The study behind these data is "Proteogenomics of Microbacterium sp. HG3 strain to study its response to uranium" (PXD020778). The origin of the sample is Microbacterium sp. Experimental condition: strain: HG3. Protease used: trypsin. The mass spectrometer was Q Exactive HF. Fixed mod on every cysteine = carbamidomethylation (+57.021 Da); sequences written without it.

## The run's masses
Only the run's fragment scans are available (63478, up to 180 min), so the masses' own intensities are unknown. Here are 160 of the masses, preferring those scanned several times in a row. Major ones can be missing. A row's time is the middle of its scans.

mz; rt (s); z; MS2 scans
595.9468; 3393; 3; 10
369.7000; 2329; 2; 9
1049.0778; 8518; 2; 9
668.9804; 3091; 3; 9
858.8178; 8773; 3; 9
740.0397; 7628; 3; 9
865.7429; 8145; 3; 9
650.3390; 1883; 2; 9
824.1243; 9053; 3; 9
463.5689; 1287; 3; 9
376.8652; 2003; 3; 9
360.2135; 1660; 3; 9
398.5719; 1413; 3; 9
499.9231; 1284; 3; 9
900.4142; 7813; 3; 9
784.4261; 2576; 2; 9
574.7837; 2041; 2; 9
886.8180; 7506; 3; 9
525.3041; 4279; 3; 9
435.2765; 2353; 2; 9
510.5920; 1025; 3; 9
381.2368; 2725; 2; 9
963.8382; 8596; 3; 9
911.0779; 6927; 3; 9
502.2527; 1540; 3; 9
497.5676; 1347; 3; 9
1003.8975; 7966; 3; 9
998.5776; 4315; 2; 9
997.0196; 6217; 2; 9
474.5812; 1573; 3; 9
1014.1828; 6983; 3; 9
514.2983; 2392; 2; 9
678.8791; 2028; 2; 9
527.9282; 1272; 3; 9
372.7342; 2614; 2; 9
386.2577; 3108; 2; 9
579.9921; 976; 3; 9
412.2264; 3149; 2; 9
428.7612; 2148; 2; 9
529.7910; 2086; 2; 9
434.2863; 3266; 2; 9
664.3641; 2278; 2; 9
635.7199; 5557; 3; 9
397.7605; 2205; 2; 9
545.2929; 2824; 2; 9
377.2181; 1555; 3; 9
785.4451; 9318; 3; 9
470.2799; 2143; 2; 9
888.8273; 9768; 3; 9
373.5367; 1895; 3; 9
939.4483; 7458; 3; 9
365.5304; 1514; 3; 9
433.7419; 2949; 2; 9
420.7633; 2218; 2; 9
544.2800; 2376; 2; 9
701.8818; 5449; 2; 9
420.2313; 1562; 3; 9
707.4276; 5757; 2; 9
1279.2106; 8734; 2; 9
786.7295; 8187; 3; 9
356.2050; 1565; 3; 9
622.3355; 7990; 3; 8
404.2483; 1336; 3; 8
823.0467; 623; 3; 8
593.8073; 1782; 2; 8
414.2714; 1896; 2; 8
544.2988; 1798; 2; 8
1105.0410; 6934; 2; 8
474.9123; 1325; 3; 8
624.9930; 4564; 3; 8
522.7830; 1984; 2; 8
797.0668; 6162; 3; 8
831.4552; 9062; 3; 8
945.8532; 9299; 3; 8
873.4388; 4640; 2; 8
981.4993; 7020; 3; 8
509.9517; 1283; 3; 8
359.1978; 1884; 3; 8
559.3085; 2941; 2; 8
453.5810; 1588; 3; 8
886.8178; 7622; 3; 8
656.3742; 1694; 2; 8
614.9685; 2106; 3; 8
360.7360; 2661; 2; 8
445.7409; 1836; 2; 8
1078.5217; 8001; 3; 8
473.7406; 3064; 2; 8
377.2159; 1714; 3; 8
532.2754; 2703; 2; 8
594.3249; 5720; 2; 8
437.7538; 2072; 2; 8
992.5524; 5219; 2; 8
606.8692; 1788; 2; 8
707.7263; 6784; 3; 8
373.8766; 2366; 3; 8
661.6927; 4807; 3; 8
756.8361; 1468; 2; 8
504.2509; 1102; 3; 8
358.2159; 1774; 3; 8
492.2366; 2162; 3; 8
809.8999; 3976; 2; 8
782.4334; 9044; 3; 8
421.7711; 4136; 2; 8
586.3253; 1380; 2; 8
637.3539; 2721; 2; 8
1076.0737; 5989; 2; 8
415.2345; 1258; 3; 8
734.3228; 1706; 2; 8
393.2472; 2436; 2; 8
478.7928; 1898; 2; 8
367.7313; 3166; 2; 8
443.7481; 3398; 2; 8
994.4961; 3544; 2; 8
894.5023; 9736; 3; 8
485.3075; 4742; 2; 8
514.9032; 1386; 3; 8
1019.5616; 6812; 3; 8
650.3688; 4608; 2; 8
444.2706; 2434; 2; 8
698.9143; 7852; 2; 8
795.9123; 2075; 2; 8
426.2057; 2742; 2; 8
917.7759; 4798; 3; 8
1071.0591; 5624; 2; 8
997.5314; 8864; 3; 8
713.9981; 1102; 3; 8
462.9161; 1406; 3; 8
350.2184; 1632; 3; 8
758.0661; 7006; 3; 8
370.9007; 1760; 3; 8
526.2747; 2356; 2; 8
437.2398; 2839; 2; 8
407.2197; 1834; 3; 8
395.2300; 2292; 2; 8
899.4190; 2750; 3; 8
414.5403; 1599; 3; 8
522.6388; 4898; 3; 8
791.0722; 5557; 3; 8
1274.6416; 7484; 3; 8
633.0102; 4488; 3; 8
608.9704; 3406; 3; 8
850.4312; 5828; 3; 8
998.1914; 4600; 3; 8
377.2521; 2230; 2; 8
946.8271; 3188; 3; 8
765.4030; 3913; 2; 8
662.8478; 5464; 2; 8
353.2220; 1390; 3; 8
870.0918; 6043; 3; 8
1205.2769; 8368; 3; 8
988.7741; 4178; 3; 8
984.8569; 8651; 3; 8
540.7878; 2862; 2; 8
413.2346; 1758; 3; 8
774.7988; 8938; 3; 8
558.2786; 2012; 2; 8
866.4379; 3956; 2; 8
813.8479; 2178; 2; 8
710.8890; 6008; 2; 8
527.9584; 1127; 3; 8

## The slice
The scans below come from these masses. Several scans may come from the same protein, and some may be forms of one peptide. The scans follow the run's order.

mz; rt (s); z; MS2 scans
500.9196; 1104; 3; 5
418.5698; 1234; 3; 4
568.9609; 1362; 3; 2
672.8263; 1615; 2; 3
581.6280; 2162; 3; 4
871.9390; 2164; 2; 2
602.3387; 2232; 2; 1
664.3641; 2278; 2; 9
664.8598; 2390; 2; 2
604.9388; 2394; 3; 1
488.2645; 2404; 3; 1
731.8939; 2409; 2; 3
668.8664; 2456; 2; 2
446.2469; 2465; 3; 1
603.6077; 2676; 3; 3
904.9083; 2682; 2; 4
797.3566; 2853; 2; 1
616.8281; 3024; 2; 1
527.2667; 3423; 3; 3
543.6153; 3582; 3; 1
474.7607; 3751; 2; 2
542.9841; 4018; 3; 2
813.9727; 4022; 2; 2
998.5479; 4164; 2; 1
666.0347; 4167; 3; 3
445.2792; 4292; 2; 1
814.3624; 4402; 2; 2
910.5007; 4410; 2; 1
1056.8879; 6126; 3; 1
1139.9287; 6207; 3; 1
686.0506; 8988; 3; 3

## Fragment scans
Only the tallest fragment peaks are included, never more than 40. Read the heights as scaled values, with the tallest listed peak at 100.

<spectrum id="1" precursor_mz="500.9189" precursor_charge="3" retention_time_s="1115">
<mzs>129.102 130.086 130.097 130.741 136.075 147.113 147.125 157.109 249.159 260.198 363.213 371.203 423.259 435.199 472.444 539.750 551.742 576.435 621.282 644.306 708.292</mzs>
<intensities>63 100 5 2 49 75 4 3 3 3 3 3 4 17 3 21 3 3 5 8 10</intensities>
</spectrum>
Annotated peaks:
130.086,y1-NH3
147.113,y1
129.102,y1-H2O
136.075,imm(Y)
539.750,b9++
435.199,b3
708.292,b6
621.282,b10++
423.259,y3
371.203,internal DRV
260.198,y2
Best match: RYDTGDRVDYIK, 0.90
From: UTP--glucose-1-phosphate uridylyltransferase (galU, A0AAD3X3Z9, Microbacterium maritypicum)

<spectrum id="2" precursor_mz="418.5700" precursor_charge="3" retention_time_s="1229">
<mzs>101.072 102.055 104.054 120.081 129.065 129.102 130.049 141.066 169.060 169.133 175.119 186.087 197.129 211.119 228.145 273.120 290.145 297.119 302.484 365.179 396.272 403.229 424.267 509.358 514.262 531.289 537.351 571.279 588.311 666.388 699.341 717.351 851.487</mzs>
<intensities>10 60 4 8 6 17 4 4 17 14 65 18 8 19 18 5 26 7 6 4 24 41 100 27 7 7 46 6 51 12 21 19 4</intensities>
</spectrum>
Annotated peaks:
424.267,b4
175.119,y1
102.055,imm(E)
588.311,y5
537.351,b5
403.229,y3
509.358,a5
290.145,y2
396.272,a4
699.341,y6-H2O
717.351,y6
211.119,b2-NH3
186.087,internal GQ
228.145,b2
169.133,internal PV-CO
666.388,b6
101.072,imm(Q)
197.129,internal PV
531.289,y4
514.262,y4-NH3
571.279,y5-NH3
273.120,y2-NH3
Best match: ARPVIEGQLDR, 0.99

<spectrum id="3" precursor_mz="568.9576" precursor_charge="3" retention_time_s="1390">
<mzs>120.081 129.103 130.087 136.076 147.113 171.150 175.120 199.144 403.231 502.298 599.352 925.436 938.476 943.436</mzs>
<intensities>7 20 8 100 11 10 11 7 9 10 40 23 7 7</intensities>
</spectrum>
Annotated peaks:
136.076,imm(Y)
599.352,y5
925.436,b9-H2O
175.120,y1
171.150,internal VV-CO
502.298,y4
403.231,y3
943.436,b9
199.144,internal VV
Best match: EATSRPATEYPVVER, 0.90
From: a variant or close relative of Sulfurtransferase (NMQ05_08525, A0ACD4BAV4, Microbacterium maritypicum)

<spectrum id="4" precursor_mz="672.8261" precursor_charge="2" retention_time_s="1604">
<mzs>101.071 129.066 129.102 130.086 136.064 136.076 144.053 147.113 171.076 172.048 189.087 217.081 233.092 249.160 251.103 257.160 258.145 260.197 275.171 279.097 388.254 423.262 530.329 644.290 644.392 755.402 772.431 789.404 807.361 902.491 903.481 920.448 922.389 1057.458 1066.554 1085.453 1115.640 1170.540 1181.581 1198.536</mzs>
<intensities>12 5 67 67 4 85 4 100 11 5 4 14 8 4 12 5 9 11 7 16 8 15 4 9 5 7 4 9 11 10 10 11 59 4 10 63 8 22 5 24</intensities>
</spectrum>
Relative to scan 1, this peptide measures about 156.10 Da lighter. The peaks in common include that scan's y1, y2 and y3. Shifted by that mass: scan 1's b3 to 279.097 (b2 here).
Annotated peaks:
147.113,y1
136.076,imm(Y)
129.102,y1-H2O
130.086,y1-NH3
1085.453,b9
922.389,b8
1198.536,b10
1170.540,a10
279.097,b2
423.262,y3
217.081,internal DT
251.103,a2
260.197,y2
807.361,b7
1066.554,y9
1181.581,y10
189.087,internal DT-CO
1057.458,a9
Best match: YDTGDRVDYIK, 0.99
From: UTP--glucose-1-phosphate uridylyltransferase (galU, A0AAD3X3Z9, Microbacterium maritypicum)

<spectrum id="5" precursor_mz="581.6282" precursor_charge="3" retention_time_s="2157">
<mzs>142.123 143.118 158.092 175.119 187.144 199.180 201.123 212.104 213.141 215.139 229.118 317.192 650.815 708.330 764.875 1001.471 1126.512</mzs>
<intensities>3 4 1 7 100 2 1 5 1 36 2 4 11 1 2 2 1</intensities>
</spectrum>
Annotated peaks:
187.144,a2
215.139,b2
650.815,y12++
175.119,y1
212.104,internal PN
317.192,y3
764.875,y14++
229.118,internal ID
1001.471,y9-NH3
708.330,y13++
201.123,internal ID-CO
158.092,y1-NH3
Best match: TLIDPNATDEAREAAR, 0.90

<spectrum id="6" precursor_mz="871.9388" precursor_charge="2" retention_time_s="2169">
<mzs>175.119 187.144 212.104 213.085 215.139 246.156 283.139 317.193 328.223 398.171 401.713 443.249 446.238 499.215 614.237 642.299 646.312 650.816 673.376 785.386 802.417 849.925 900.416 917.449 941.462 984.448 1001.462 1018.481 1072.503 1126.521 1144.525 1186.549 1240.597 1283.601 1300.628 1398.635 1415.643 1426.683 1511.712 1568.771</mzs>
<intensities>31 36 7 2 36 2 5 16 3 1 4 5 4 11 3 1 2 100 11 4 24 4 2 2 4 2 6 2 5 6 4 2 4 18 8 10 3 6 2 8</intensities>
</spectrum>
Same neutral mass as scan 5, in a different charge state and at about the same time. Recurring here: that scan's b2, y1, y3 and y12++.
Annotated peaks:
650.816,y12++
215.139,b2
187.144,a2
175.119,y1
802.417,y7
1283.601,y12-NH3
317.193,y3
673.376,y6
499.215,internal PNATD
1398.635,y13-NH3
1568.771,b15
1300.628,y12
212.104,internal PN
1001.462,y9-NH3
1426.683,b13
283.139,internal PNA
443.249,b4
1072.503,y10-NH3
446.238,y4
941.462,b9
785.386,y7-NH3
328.223,b3
1415.643,y13
1511.712,y14-NH3
246.156,y2
1186.549,y11-NH3
900.416,y8-NH3
917.449,y8
1018.481,y9
642.299,y12-NH3++
Best match: TLIDPNATDEAREAAR, 0.99

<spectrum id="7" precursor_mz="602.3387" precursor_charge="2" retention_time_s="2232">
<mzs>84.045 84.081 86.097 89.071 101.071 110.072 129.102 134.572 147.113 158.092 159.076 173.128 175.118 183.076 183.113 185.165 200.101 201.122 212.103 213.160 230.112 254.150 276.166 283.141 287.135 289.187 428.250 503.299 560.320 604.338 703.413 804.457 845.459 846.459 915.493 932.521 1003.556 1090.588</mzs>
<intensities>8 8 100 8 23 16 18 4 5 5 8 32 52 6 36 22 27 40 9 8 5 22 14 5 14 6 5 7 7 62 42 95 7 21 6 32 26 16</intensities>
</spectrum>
Annotated peaks:
86.097,imm(L/I)
804.457,y7
604.338,y5
175.118,y1
703.413,y6
201.122,b2
183.113,b2-H2O
173.128,a2
932.521,y8
200.101,internal AQ
1003.556,y9
101.071,imm(Q)
254.150,b3-H2O
1090.588,y10
276.166,y2
287.135,internal SAQ
212.103,internal QT-H2O
159.076,internal SA
84.045,imm(Q-NH3)
503.299,y4
915.493,y8-NH3
158.092,y1-NH3
428.250,internal VTNI
230.112,internal QT
Best match: LSAQTVTNITR, 0.99
From: Sugar kinase (MLI01_11910, A0A4Y4B3U8, Microbacterium maritypicum)

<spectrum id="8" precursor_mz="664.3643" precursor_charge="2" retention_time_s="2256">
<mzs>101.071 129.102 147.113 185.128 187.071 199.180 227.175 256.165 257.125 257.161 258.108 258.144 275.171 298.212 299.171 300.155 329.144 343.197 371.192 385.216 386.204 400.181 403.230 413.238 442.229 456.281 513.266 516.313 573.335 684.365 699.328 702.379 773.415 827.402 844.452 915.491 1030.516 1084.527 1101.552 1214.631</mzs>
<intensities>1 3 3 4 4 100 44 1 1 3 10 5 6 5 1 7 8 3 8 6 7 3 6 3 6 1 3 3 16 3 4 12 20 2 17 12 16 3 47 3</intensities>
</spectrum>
Annotated peaks:
199.180,a2
1101.552,y11
227.175,b2
773.415,y7
844.452,y8
573.335,y5
1030.516,y10
702.379,y6
915.491,y9
258.108,internal ADA
371.192,internal IADA
329.144,internal ADAA
300.155,internal IAD
386.204,y3-NH3
275.171,y2
403.230,y3
385.216,y3-H2O
298.212,b3
258.144,y2-NH3
187.071,internal AD
185.128,internal IA
257.161,y2-H2O
129.102,y1-H2O
413.238,b4
1084.527,y11-NH3
684.365,y6-H2O
516.313,y4
147.113,y1
1214.631,y12
299.171,internal GLQ
257.125,internal QQ
101.071,imm(Q)
Best match: IIADAAAEGLQQK, 0.99
From: 30S ribosomal protein S2 (rpsB, A0ACD4B1K3, Microbacterium maritypicum)

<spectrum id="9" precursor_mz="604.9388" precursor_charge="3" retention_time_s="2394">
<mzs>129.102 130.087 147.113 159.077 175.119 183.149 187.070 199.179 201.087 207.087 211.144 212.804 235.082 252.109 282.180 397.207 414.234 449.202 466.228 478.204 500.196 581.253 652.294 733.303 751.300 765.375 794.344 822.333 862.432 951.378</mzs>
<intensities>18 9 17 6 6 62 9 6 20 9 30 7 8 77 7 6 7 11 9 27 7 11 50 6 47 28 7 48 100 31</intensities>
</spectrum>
Annotated peaks:
862.432,y7
252.109,b2
183.149,internal PL-CO
652.294,y5
822.333,b8
751.300,b7
951.378,b9
211.144,internal PL
765.375,y6
478.204,b4
201.087,internal AE
129.102,y1-H2O
147.113,y1
581.253,y4
449.202,y3-NH3
466.228,y3
187.070,internal DA
130.087,y1-NH3
235.082,b2-NH3
282.180,internal PLA
794.344,a8
500.196,internal PETGD
397.207,internal PLAD
159.077,internal TG
Best match: HNPETGDAEPLADW[+3.9949]EK, 0.90
From: 30S ribosomal protein S2 (rpsB, A0ACD4B1K3, Microbacterium maritypicum)

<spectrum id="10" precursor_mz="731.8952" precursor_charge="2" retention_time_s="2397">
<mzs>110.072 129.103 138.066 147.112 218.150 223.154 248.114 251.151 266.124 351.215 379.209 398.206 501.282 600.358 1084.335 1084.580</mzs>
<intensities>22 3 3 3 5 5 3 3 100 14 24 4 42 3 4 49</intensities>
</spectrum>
Annotated peaks:
266.124,b3
1084.580,y10
501.282,y4
379.209,b4
110.072,imm(H)
351.215,a4
218.150,y2
223.154,internal HI-CO
398.206,internal PTAQ
147.112,y1
251.151,internal HI
248.114,b3-H2O
129.103,y1-H2O
600.358,y5
Best match: AGHIPTAQSVPWAK, 0.90
From: Sulfurtransferase (NMQ05_08525, A0ACD4BAV4, Microbacterium maritypicum)

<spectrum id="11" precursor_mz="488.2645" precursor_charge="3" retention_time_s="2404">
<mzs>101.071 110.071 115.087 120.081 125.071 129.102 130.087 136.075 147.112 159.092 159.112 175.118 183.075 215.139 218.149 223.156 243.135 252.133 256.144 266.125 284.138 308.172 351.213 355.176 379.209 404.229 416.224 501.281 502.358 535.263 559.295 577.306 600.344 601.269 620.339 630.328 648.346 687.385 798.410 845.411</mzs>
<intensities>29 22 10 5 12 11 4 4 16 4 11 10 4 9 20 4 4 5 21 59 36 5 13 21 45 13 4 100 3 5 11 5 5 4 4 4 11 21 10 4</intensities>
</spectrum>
Same neutral mass as scan 10, at another charge and at about the same time. Shared peaks include scan 10's b3, b4, y1, y2, y4 and y5.
Annotated peaks:
501.281,y4
266.125,b3
379.209,b4
284.138,internal PW
101.071,a2
110.071,imm(H)
355.176,internal PWA
687.385,y6
256.144,internal PW-CO
218.149,y2
147.112,y1
404.229,y3
351.213,a4
129.102,y1-H2O
648.346,b7
559.295,b6-H2O
798.410,y7-NH3
600.344,y5
308.172,internal GHI
577.306,b6
630.328,b7-H2O
159.092,imm(W)
130.087,y1-NH3
Best match: AGHIPTAQSVPWAK, 0.99
From: Sulfurtransferase (NMQ05_08525, A0ACD4BAV4, Microbacterium maritypicum)

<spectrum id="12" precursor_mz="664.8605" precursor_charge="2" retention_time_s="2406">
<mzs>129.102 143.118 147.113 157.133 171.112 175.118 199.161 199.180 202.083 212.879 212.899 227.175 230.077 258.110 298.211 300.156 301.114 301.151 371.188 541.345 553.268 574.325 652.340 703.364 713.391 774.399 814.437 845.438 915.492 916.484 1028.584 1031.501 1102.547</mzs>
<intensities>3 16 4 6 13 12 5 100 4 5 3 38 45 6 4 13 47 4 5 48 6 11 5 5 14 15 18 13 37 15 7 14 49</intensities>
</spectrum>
Relative to scan 8, the neutral mass is about 0.99 Da heavier. The peaks in common include scan 8's b2, b3 and y1. Moved by the same mass: scan 8's y5 to 574.325, y6 to 703.364, y7 to 774.399, y8 to 845.438, y9 to 916.484.
Annotated peaks:
199.180,a2
1102.547,y11
227.175,b2
143.118,internal GL-CO
774.399,y7
916.484,y9
1031.501,y10
300.156,internal IAD
845.438,y8
171.112,internal GL
574.325,y5
258.110,internal QQ[+0.9840]
703.364,y6
298.211,b3
147.113,y1
129.102,y1-H2O
Best match: IIADAAAEGLQQ[+0.9840]K, 0.60; IIADAAAEGLQ[+0.9840]QK, 0.35
The doubt is over which residue is modified.
From: 30S ribosomal protein S2 (rpsB, A0ACD4B1K3, Microbacterium maritypicum)

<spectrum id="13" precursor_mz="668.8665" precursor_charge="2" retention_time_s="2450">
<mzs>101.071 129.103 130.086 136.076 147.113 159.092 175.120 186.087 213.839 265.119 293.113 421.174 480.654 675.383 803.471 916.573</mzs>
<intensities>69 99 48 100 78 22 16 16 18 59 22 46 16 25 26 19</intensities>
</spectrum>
Annotated peaks:
136.076,imm(Y)
129.103,y1-H2O
147.113,y1
101.071,imm(Q)
265.119,a2
130.086,y1-NH3
421.174,b3
803.471,y6
675.383,y5
293.113,b2
159.092,imm(W)
916.573,y7
Best match: YEQIKTQWLK, 0.99
From: Protoporphyrinogen oxidase (F6W70_01310, A0AAD3ZYL8, Microbacterium maritypicum)

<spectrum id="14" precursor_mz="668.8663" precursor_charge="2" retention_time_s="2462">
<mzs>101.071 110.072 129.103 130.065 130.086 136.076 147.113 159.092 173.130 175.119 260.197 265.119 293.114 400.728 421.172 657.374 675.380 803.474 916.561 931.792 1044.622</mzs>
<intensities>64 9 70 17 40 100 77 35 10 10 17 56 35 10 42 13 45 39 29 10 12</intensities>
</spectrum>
The same precursor as scan 13 and at about the same time. Recurring here: scan 13's b2, b3, y1, y5, y6 and y7.
Annotated peaks:
136.076,imm(Y)
147.113,y1
129.103,y1-H2O
101.071,imm(Q)
265.119,a2
675.380,y5
421.172,b3
130.086,y1-NH3
803.474,y6
293.114,b2
159.092,imm(W)
916.561,y7
260.197,y2
657.374,y5-H2O
1044.622,y8
Best match: YEQIKTQWLK, 0.99
From: Protoporphyrinogen oxidase (F6W70_01310, A0AAD3ZYL8, Microbacterium maritypicum)

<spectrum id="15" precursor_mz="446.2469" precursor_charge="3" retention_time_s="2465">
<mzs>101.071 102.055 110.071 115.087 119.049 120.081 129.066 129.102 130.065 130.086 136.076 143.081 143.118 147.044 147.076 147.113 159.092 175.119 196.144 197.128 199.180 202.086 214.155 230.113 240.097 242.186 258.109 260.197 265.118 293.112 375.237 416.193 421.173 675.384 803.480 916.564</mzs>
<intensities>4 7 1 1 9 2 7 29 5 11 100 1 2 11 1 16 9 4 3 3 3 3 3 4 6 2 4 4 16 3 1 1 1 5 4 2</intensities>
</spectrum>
Same neutral mass as scan 13, in a different charge state and at about the same time. Recurring here: that scan's b2, b3, y1, y5, y6 and y7.
Annotated peaks:
136.076,imm(Y)
129.102,y1-H2O
147.113,y1
265.118,a2
130.086,y1-NH3
159.092,imm(W)
102.055,imm(E)
240.097,internal EQ-H2O
675.384,y5
101.071,imm(Q)
260.197,y2
803.480,y6
258.109,internal EQ
230.113,internal TQ
293.112,b2
242.186,y2-H2O
916.564,y7
416.193,internal TQW
421.173,b3
Best match: YEQIKTQWLK, 0.99
From: Protoporphyrinogen oxidase (F6W70_01310, A0AAD3ZYL8, Microbacterium maritypicum)

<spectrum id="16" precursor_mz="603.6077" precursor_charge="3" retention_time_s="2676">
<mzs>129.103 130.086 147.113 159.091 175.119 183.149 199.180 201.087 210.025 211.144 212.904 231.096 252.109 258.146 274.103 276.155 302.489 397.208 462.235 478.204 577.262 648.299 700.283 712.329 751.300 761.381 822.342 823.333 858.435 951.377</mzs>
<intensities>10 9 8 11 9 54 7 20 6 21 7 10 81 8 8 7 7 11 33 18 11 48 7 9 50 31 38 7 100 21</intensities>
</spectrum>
Against scan 9, this peptide measures about 3.99 Da lighter. Shared peaks include that scan's b2, b4, b7, b8, b9 and y1. Shifted by that mass: scan 9's y3 to 462.235, y4 to 577.262, y5 to 648.299, y6 to 761.381, y7 to 858.435.
Annotated peaks:
858.435,y7
252.109,b2
183.149,internal PL-CO
751.300,b7
648.299,y5
822.342,b8
462.235,y3
761.381,y6
951.377,b9
211.144,internal PL
201.087,internal AE
478.204,b4
577.262,y4
397.208,internal PLAD
159.091,imm(W)
231.096,internal ET
129.103,y1-H2O
712.329,internal PLADWE
130.086,y1-NH3
147.113,y1
258.146,y2-H2O
274.103,internal TGD
276.155,y2
Best match: HNPETGDAEPLADWEK, 0.99
From: 30S ribosomal protein S2 (rpsB, A0ACD4B1K3, Microbacterium maritypicum)

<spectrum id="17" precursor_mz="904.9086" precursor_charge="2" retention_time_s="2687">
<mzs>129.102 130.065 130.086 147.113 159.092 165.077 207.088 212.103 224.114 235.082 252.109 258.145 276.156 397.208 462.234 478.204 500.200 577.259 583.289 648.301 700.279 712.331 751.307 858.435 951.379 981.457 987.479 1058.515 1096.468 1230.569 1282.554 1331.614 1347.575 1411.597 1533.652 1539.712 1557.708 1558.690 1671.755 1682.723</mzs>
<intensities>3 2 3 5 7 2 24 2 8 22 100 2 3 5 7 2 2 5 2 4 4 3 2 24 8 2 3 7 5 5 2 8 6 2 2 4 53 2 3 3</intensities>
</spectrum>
Same neutral mass as scan 16, at another charge and at about the same time. Recurring here: that scan's b7, b9, y1, y2, y3, y4, y5 and y7.
Annotated peaks:
252.109,b2
1557.708,y14
858.435,y7
235.082,b2-NH3
224.114,a2
1331.614,y12
951.379,b9
1058.515,y9
462.234,y3
159.092,imm(W)
1347.575,b13
1230.569,y11
577.259,y4
397.208,internal PLAD
147.113,y1
648.301,y5
1671.755,y15
276.156,y2
129.102,y1-H2O
130.086,y1-NH3
987.479,y8
712.331,internal PLADWE
478.204,b4
500.200,internal PETGD
258.145,y2-H2O
212.103,internal NP
751.307,b7
1533.652,b14
583.289,internal PLADW
Best match: HNPETGDAEPLADWEK, 0.99
From: 30S ribosomal protein S2 (rpsB, A0ACD4B1K3, Microbacterium maritypicum)

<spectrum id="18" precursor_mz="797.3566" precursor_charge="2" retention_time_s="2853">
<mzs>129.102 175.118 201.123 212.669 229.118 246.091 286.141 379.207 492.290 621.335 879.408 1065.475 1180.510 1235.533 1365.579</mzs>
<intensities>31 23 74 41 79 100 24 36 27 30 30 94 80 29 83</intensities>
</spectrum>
Annotated peaks:
1065.475,y9
1365.579,y12
1180.510,y10
229.118,b2
201.123,a2
379.207,y3
621.335,y5
879.408,y7
492.290,y4
286.141,b3
175.118,y1
Best match: VEGQDGEEEELGFR, 0.99

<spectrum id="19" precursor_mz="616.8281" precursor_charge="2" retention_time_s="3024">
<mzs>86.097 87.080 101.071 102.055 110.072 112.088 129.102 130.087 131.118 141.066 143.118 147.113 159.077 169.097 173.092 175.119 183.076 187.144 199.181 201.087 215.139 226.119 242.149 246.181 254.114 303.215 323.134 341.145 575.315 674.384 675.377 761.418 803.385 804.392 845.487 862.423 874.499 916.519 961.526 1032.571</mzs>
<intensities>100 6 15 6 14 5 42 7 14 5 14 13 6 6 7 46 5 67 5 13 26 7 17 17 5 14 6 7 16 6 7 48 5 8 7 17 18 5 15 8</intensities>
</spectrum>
Annotated peaks:
86.097,imm(L/I)
761.418,y7
175.119,y1
874.499,y8
575.315,y5
961.526,y9
201.087,b2
1032.571,y10
173.092,a2
341.145,b4-H2O
674.384,y6
102.055,a1
159.077,internal AS
112.088,imm(R-NH3)
254.114,b3-H2O
183.076,b2-H2O
141.066,internal AS-H2O
Best match: EAASLSVSELAR, 0.99
From: XRE family transcriptional regulator (NMQ05_11810, A0ACD4B2G8, Microbacterium maritypicum)

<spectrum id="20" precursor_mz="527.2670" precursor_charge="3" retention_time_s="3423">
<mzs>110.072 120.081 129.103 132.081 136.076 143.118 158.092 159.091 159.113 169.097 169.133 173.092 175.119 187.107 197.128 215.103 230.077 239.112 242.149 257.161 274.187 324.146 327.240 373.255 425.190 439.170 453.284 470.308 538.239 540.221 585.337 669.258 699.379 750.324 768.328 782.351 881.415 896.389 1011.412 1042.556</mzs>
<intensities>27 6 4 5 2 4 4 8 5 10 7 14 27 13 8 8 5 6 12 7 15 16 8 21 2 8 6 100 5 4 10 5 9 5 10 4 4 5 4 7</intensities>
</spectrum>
Annotated peaks:
470.308,y4
175.119,y1
110.072,imm(H)
373.255,y3
324.146,internal WH
274.187,y2
187.107,a2
585.337,y5
768.328,b6
699.379,y6
439.170,internal DWH
215.103,b2
159.091,imm(W)
197.128,internal PV
169.133,internal PV-CO
1042.556,y9
257.161,y2-NH3
453.284,y4-NH3
239.112,internal HT
538.239,b4
750.324,b6-H2O
230.077,internal ND
540.221,internal DWHT
158.092,y1-NH3
881.415,b7
425.190,internal WHT
Best match: VDWHTELNDPVVR, 0.99
From: Sulfurtransferase (NMQ05_08525, A0ACD4BAV4, Microbacterium maritypicum)

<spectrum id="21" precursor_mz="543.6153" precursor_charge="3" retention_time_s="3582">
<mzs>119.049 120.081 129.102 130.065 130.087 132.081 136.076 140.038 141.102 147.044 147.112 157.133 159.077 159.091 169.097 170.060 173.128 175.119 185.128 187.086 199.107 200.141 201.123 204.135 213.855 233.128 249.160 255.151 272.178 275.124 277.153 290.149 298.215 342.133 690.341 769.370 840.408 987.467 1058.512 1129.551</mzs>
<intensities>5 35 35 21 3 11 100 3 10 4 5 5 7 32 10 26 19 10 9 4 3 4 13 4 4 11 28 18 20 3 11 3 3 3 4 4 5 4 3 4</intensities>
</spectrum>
Annotated peaks:
136.076,imm(Y)
129.102,y1-H2O
120.081,imm(F)
159.091,imm(W)
272.178,a2
173.128,internal LS-CO
201.123,internal LS
185.128,internal IA
840.408,y7
147.112,y1
157.133,internal IA-CO
769.370,y6
204.135,y2
1129.551,y10
987.467,y8
130.087,y1-NH3
275.124,internal HH
1058.512,y9
290.149,internal AAF
Best match: WLSIAAFAYQHHGK, 0.99
From: Uncharacterized protein (NMQ05_03870, A0ACD4B8X1, Microbacterium maritypicum)

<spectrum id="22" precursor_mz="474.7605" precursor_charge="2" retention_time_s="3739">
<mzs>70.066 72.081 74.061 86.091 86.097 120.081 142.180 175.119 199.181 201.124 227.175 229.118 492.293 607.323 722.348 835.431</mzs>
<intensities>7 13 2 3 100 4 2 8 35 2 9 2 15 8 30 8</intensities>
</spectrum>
Annotated peaks:
86.097,imm(L/I)
199.181,a2
722.348,y6
492.293,y4
227.175,b2
175.119,y1
607.323,y5
835.431,y7
120.081,imm(F)
201.124,internal LD-CO
229.118,internal LD
Best match: LLDDGFIR, 0.99
From: Sugar kinase (MLI01_11910, A0A4Y4B3U8, Microbacterium maritypicum)

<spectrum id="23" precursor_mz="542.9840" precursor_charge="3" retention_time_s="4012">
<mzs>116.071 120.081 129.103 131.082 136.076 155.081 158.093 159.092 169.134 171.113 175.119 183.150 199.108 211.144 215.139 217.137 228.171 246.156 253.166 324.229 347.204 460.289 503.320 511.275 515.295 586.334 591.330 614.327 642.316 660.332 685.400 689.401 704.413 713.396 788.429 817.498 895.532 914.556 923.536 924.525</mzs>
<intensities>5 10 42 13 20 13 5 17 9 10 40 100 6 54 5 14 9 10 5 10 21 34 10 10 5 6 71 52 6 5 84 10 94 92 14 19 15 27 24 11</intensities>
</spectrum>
Annotated peaks:
183.150,internal PI-CO
704.413,y6
713.396,b7
685.400,a7
591.330,y5
211.144,internal PI
614.327,b6
175.119,y1
460.289,y4
914.556,y8
923.536,b9
347.204,y3
817.498,y7
895.532,a9
324.229,internal PII
246.156,y2
586.334,a6
158.093,y1-NH3
215.139,internal LT
253.166,b2-NH3
Best match: IRAESGVPIIMLTAR, 0.75; IRAESGVPILMLTAR, 0.25
The I/L forms fit the peaks equally well.
From: DNA-binding response regulator MtrA (mtrA, A0A4Y4B8L0, Microbacterium maritypicum)

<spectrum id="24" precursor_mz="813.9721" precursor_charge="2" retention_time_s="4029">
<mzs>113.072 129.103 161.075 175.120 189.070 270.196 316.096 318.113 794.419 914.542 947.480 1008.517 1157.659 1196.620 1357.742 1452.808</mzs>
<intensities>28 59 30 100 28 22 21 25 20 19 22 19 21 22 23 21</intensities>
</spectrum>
Annotated peaks:
175.120,y1
1357.742,y13
270.196,b2
1157.659,y11
1452.808,b14
914.542,y8
Best match: IRAESGVPIIMLTAR, 0.65; IRAESGVPILMLTAR, 0.20
The I/L forms fit the peaks equally well.
From: DNA-binding response regulator MtrA (mtrA, A0A4Y4B8L0, Microbacterium maritypicum)

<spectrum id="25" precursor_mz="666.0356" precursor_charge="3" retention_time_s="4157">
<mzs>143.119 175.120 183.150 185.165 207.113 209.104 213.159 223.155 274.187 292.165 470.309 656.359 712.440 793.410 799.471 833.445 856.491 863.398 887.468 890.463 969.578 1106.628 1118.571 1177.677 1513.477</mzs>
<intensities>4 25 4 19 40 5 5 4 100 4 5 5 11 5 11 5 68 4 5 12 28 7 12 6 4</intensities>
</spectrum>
Annotated peaks:
274.187,y2
856.491,y8
207.113,a2
969.578,y9
175.120,y1
185.165,internal VL-CO
890.463,b8
799.471,y7
712.440,y6
1106.628,y10
1177.677,y11
209.104,internal AH
213.159,internal VL
292.165,internal YK
Best match: AYKEDVLAHIGSPLIDVR, 0.90
From: Sulfurtransferase (NMQ05_08525, A0ACD4BAV4, Microbacterium maritypicum)

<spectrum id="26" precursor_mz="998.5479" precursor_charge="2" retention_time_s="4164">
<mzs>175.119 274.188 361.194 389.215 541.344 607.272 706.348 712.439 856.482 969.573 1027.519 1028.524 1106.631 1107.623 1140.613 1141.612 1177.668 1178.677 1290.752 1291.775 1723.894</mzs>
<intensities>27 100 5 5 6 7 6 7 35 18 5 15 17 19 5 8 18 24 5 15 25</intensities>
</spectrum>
The same neutral mass as scan 25, at another charge and at about the same time. The peaks in common include that scan's y1, y2, y6, y8, y9, y10 and y11.
Annotated peaks:
274.188,y2
856.482,y8
175.119,y1
1178.677,y11 isotope
969.573,y9
1177.668,y11
1106.631,y10
607.272,b5
712.439,y6
706.348,b6
1140.613,b10
1027.519,b9
1290.752,y12
389.215,y3
Best match: AYKEDVLAHIGSPLIDVR, 0.99
From: Sulfurtransferase (NMQ05_08525, A0ACD4BAV4, Microbacterium maritypicum)

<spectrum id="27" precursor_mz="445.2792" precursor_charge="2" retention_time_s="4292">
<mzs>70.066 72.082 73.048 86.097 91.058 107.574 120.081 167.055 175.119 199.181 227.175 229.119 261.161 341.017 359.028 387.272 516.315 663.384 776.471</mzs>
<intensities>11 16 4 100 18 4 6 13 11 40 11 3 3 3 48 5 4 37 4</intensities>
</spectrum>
Annotated peaks:
86.097,imm(L/I)
199.181,a2
663.384,y5
72.082,imm(V)
227.175,b2
175.119,y1
120.081,imm(F)
387.272,y3
516.315,y4
776.471,y6
261.161,internal LF
229.119,internal EV
Best match: ILFEVIR, 0.99

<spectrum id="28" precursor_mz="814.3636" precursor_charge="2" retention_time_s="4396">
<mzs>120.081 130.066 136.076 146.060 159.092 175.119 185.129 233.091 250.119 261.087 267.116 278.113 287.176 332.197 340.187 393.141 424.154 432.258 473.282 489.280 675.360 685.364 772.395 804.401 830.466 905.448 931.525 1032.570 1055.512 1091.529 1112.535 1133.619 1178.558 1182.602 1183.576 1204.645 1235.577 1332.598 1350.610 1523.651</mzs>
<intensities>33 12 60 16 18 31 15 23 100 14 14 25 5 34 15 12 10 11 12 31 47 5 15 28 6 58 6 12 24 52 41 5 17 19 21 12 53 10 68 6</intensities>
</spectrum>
Annotated peaks:
250.119,a2
1350.610,y12
136.076,imm(Y)
905.448,y8
1235.577,y11
1091.529,y9
675.360,y6
489.280,y5
175.119,y1
804.401,y7
278.113,b2
159.092,imm(W)
1178.558,y10
261.087,b2-NH3
393.141,b3
432.258,y4
1332.598,y12-H2O
Best match: NYDGSWTEWGSAVR, 0.99
From: Sulfurtransferase (NMQ05_08525, A0ACD4BAV4, Microbacterium maritypicum)
Further peaks fit a co-eluting peptide: LAFLAGPADSPDGLQR, charge 2, m/z 814.43; its peaks: b2 185.129, b3 332.197, y4 473.282, y6 685.364, y7 772.395, y10 1055.512, y11 1112.535, y12 1183.576

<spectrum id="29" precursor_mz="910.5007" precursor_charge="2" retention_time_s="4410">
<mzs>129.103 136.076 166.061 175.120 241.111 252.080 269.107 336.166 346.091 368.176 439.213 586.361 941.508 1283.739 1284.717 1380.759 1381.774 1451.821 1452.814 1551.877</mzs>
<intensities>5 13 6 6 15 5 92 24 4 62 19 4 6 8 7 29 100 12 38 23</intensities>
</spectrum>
Annotated peaks:
269.107,b2
368.176,b3
1452.814,y13 isotope
439.213,b4
241.111,a2
1451.821,y13
175.120,y1
Best match: MHVAPPLVISEEELVR isolated at M+1, 0.90

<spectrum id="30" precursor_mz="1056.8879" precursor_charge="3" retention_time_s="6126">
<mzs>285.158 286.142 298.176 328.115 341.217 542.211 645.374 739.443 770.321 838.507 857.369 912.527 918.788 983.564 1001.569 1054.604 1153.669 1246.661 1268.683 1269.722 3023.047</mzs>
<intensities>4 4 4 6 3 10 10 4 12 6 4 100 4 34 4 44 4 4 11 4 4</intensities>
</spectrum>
Annotated peaks:
912.527,y9
1054.604,y11
983.564,y10
1268.683,y13
645.374,y6
542.211,internal PDDVD
328.115,internal PDD
838.507,b9
1246.661,b13
1153.669,y12
285.158,internal GLN
286.142,internal DVA
298.176,internal PVT
739.443,b8
1001.569,b10
Best match: LVAPVTTGVYSASPDDVDIDVAAPGLNAALTR, 0.90
From: FAD-dependent oxidoreductase (NMQ05_16325, A0ACD4B4V6, Microbacterium maritypicum)

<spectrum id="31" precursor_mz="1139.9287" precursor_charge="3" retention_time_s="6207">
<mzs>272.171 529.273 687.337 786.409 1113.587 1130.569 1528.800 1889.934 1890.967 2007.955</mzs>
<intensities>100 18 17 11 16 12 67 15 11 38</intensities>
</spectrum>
Annotated peaks:
1528.800,y16
529.273,y5
687.337,y7
1113.587,b11
1889.934,b19
1130.569,y12
786.409,y8
Best match: VSAVDGDRVTISLGSFDGLPSTLSGSLVGTPEGAR, 0.60; another sequence or form, 0.40

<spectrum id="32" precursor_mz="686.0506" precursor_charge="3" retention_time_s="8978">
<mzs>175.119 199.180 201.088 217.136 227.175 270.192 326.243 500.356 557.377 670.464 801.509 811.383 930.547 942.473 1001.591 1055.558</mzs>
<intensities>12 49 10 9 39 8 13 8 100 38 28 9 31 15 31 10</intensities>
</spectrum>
Annotated peaks:
557.377,y5
199.180,a2
227.175,b2
670.464,y6
1001.591,y9
930.547,y8
801.509,y7
942.473,b9
326.243,b3
175.119,y1
201.088,internal AE
1055.558,b10
500.356,y4
270.192,y2-H2O
Best match: ILVVDDDTALAEMIGIVLR, 0.99
From: DNA-binding response regulator MtrA (mtrA, A0A4Y4B8L0, Microbacterium maritypicum)

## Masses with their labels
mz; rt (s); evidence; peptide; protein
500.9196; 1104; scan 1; RYDTGDRVDYIK; galU
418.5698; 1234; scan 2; ARPVIEGQLDR; -
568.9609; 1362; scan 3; EATSRPATEYPVVER; a variant or close relative of Sulfurtransferase (A0ACD4BAV4)
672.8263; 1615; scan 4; YDTGDRVDYIK; galU
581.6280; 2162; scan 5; TLIDPNATDEAREAAR; -
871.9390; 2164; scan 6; TLIDPNATDEAREAAR; -
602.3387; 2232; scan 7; LSAQTVTNITR; Sugar kinase (A0A4Y4B3U8)
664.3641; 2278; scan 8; IIADAAAEGLQQK; rpsB
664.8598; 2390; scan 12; IIADAAAEGLQQ[+0.9840]K (site uncertain); rpsB
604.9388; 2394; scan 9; HNPETGDAEPLADW[+3.9949]EK; rpsB
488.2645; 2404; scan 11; AGHIPTAQSVPWAK; Sulfurtransferase (A0ACD4BAV4)
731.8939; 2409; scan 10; AGHIPTAQSVPWAK; Sulfurtransferase (A0ACD4BAV4)
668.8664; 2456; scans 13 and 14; YEQIKTQWLK; Protoporphyrinogen oxidase (A0AAD3ZYL8)
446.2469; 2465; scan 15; YEQIKTQWLK; Protoporphyrinogen oxidase (A0AAD3ZYL8)
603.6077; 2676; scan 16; HNPETGDAEPLADWEK; rpsB
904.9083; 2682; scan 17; HNPETGDAEPLADWEK; rpsB
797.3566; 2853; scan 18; VEGQDGEEEELGFR; -
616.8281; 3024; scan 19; EAASLSVSELAR; XRE family transcriptional regulator (A0ACD4B2G8)
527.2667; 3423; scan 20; VDWHTELNDPVVR; Sulfurtransferase (A0ACD4BAV4)
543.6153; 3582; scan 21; WLSIAAFAYQHHGK; Uncharacterized protein (A0ACD4B8X1)
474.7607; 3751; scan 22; LLDDGFIR; Sugar kinase (A0A4Y4B3U8)
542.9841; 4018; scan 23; IRAESGVPIIMLTAR (I or L uncertain); mtrA
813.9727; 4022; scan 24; IRAESGVPIIMLTAR (I or L uncertain); mtrA
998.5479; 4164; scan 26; AYKEDVLAHIGSPLIDVR; Sulfurtransferase (A0ACD4BAV4)
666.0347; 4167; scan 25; AYKEDVLAHIGSPLIDVR; Sulfurtransferase (A0ACD4BAV4)
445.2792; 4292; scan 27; ILFEVIR; -
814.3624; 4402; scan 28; NYDGSWTEWGSAVR; Sulfurtransferase (A0ACD4BAV4)
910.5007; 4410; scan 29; MHVAPPLVISEEELVR isolated at M+1; -
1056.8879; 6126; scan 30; LVAPVTTGVYSASPDDVDIDVAAPGLNAALTR; FAD-dependent oxidoreductase (A0ACD4B4V6)
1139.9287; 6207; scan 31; VSAVDGDRVTISLGSFDGLPSTLSGSLVGTPEGAR (uncertain); -
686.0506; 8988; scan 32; ILVVDDDTALAEMIGIVLR; mtrA

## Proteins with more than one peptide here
- Scans 1 and 4: 2 peptides of UTP--glucose-1-phosphate uridylyltransferase (galU, A0AAD3X3Z9, Microbacterium maritypicum). These scans cover residues 257-268 of its 295 residues.
- Scans 3, 10, 11, 20, 25, 26 and 28: 5 peptides of Sulfurtransferase (NMQ05_08525, A0ACD4BAV4, Microbacterium maritypicum) or of its close relatives.
- Scans 7 and 22: 2 peptides of Sugar kinase (MLI01_11910, A0A4Y4B3U8, Microbacterium maritypicum). These scans cover residues 42-52 and 54-61 of its 410 residues.
- Scans 8, 9, 12, 16 and 17: 2 peptides of 30S ribosomal protein S2 (rpsB, A0ACD4B1K3, Microbacterium maritypicum). These scans cover residues 217-245 of its 316 residues.
- Scans 23, 24 and 32: 2 peptides of DNA-binding response regulator MtrA (mtrA, A0A4Y4B8L0, Microbacterium maritypicum). These scans cover residues 5-23 and 68-82 of its 226 residues.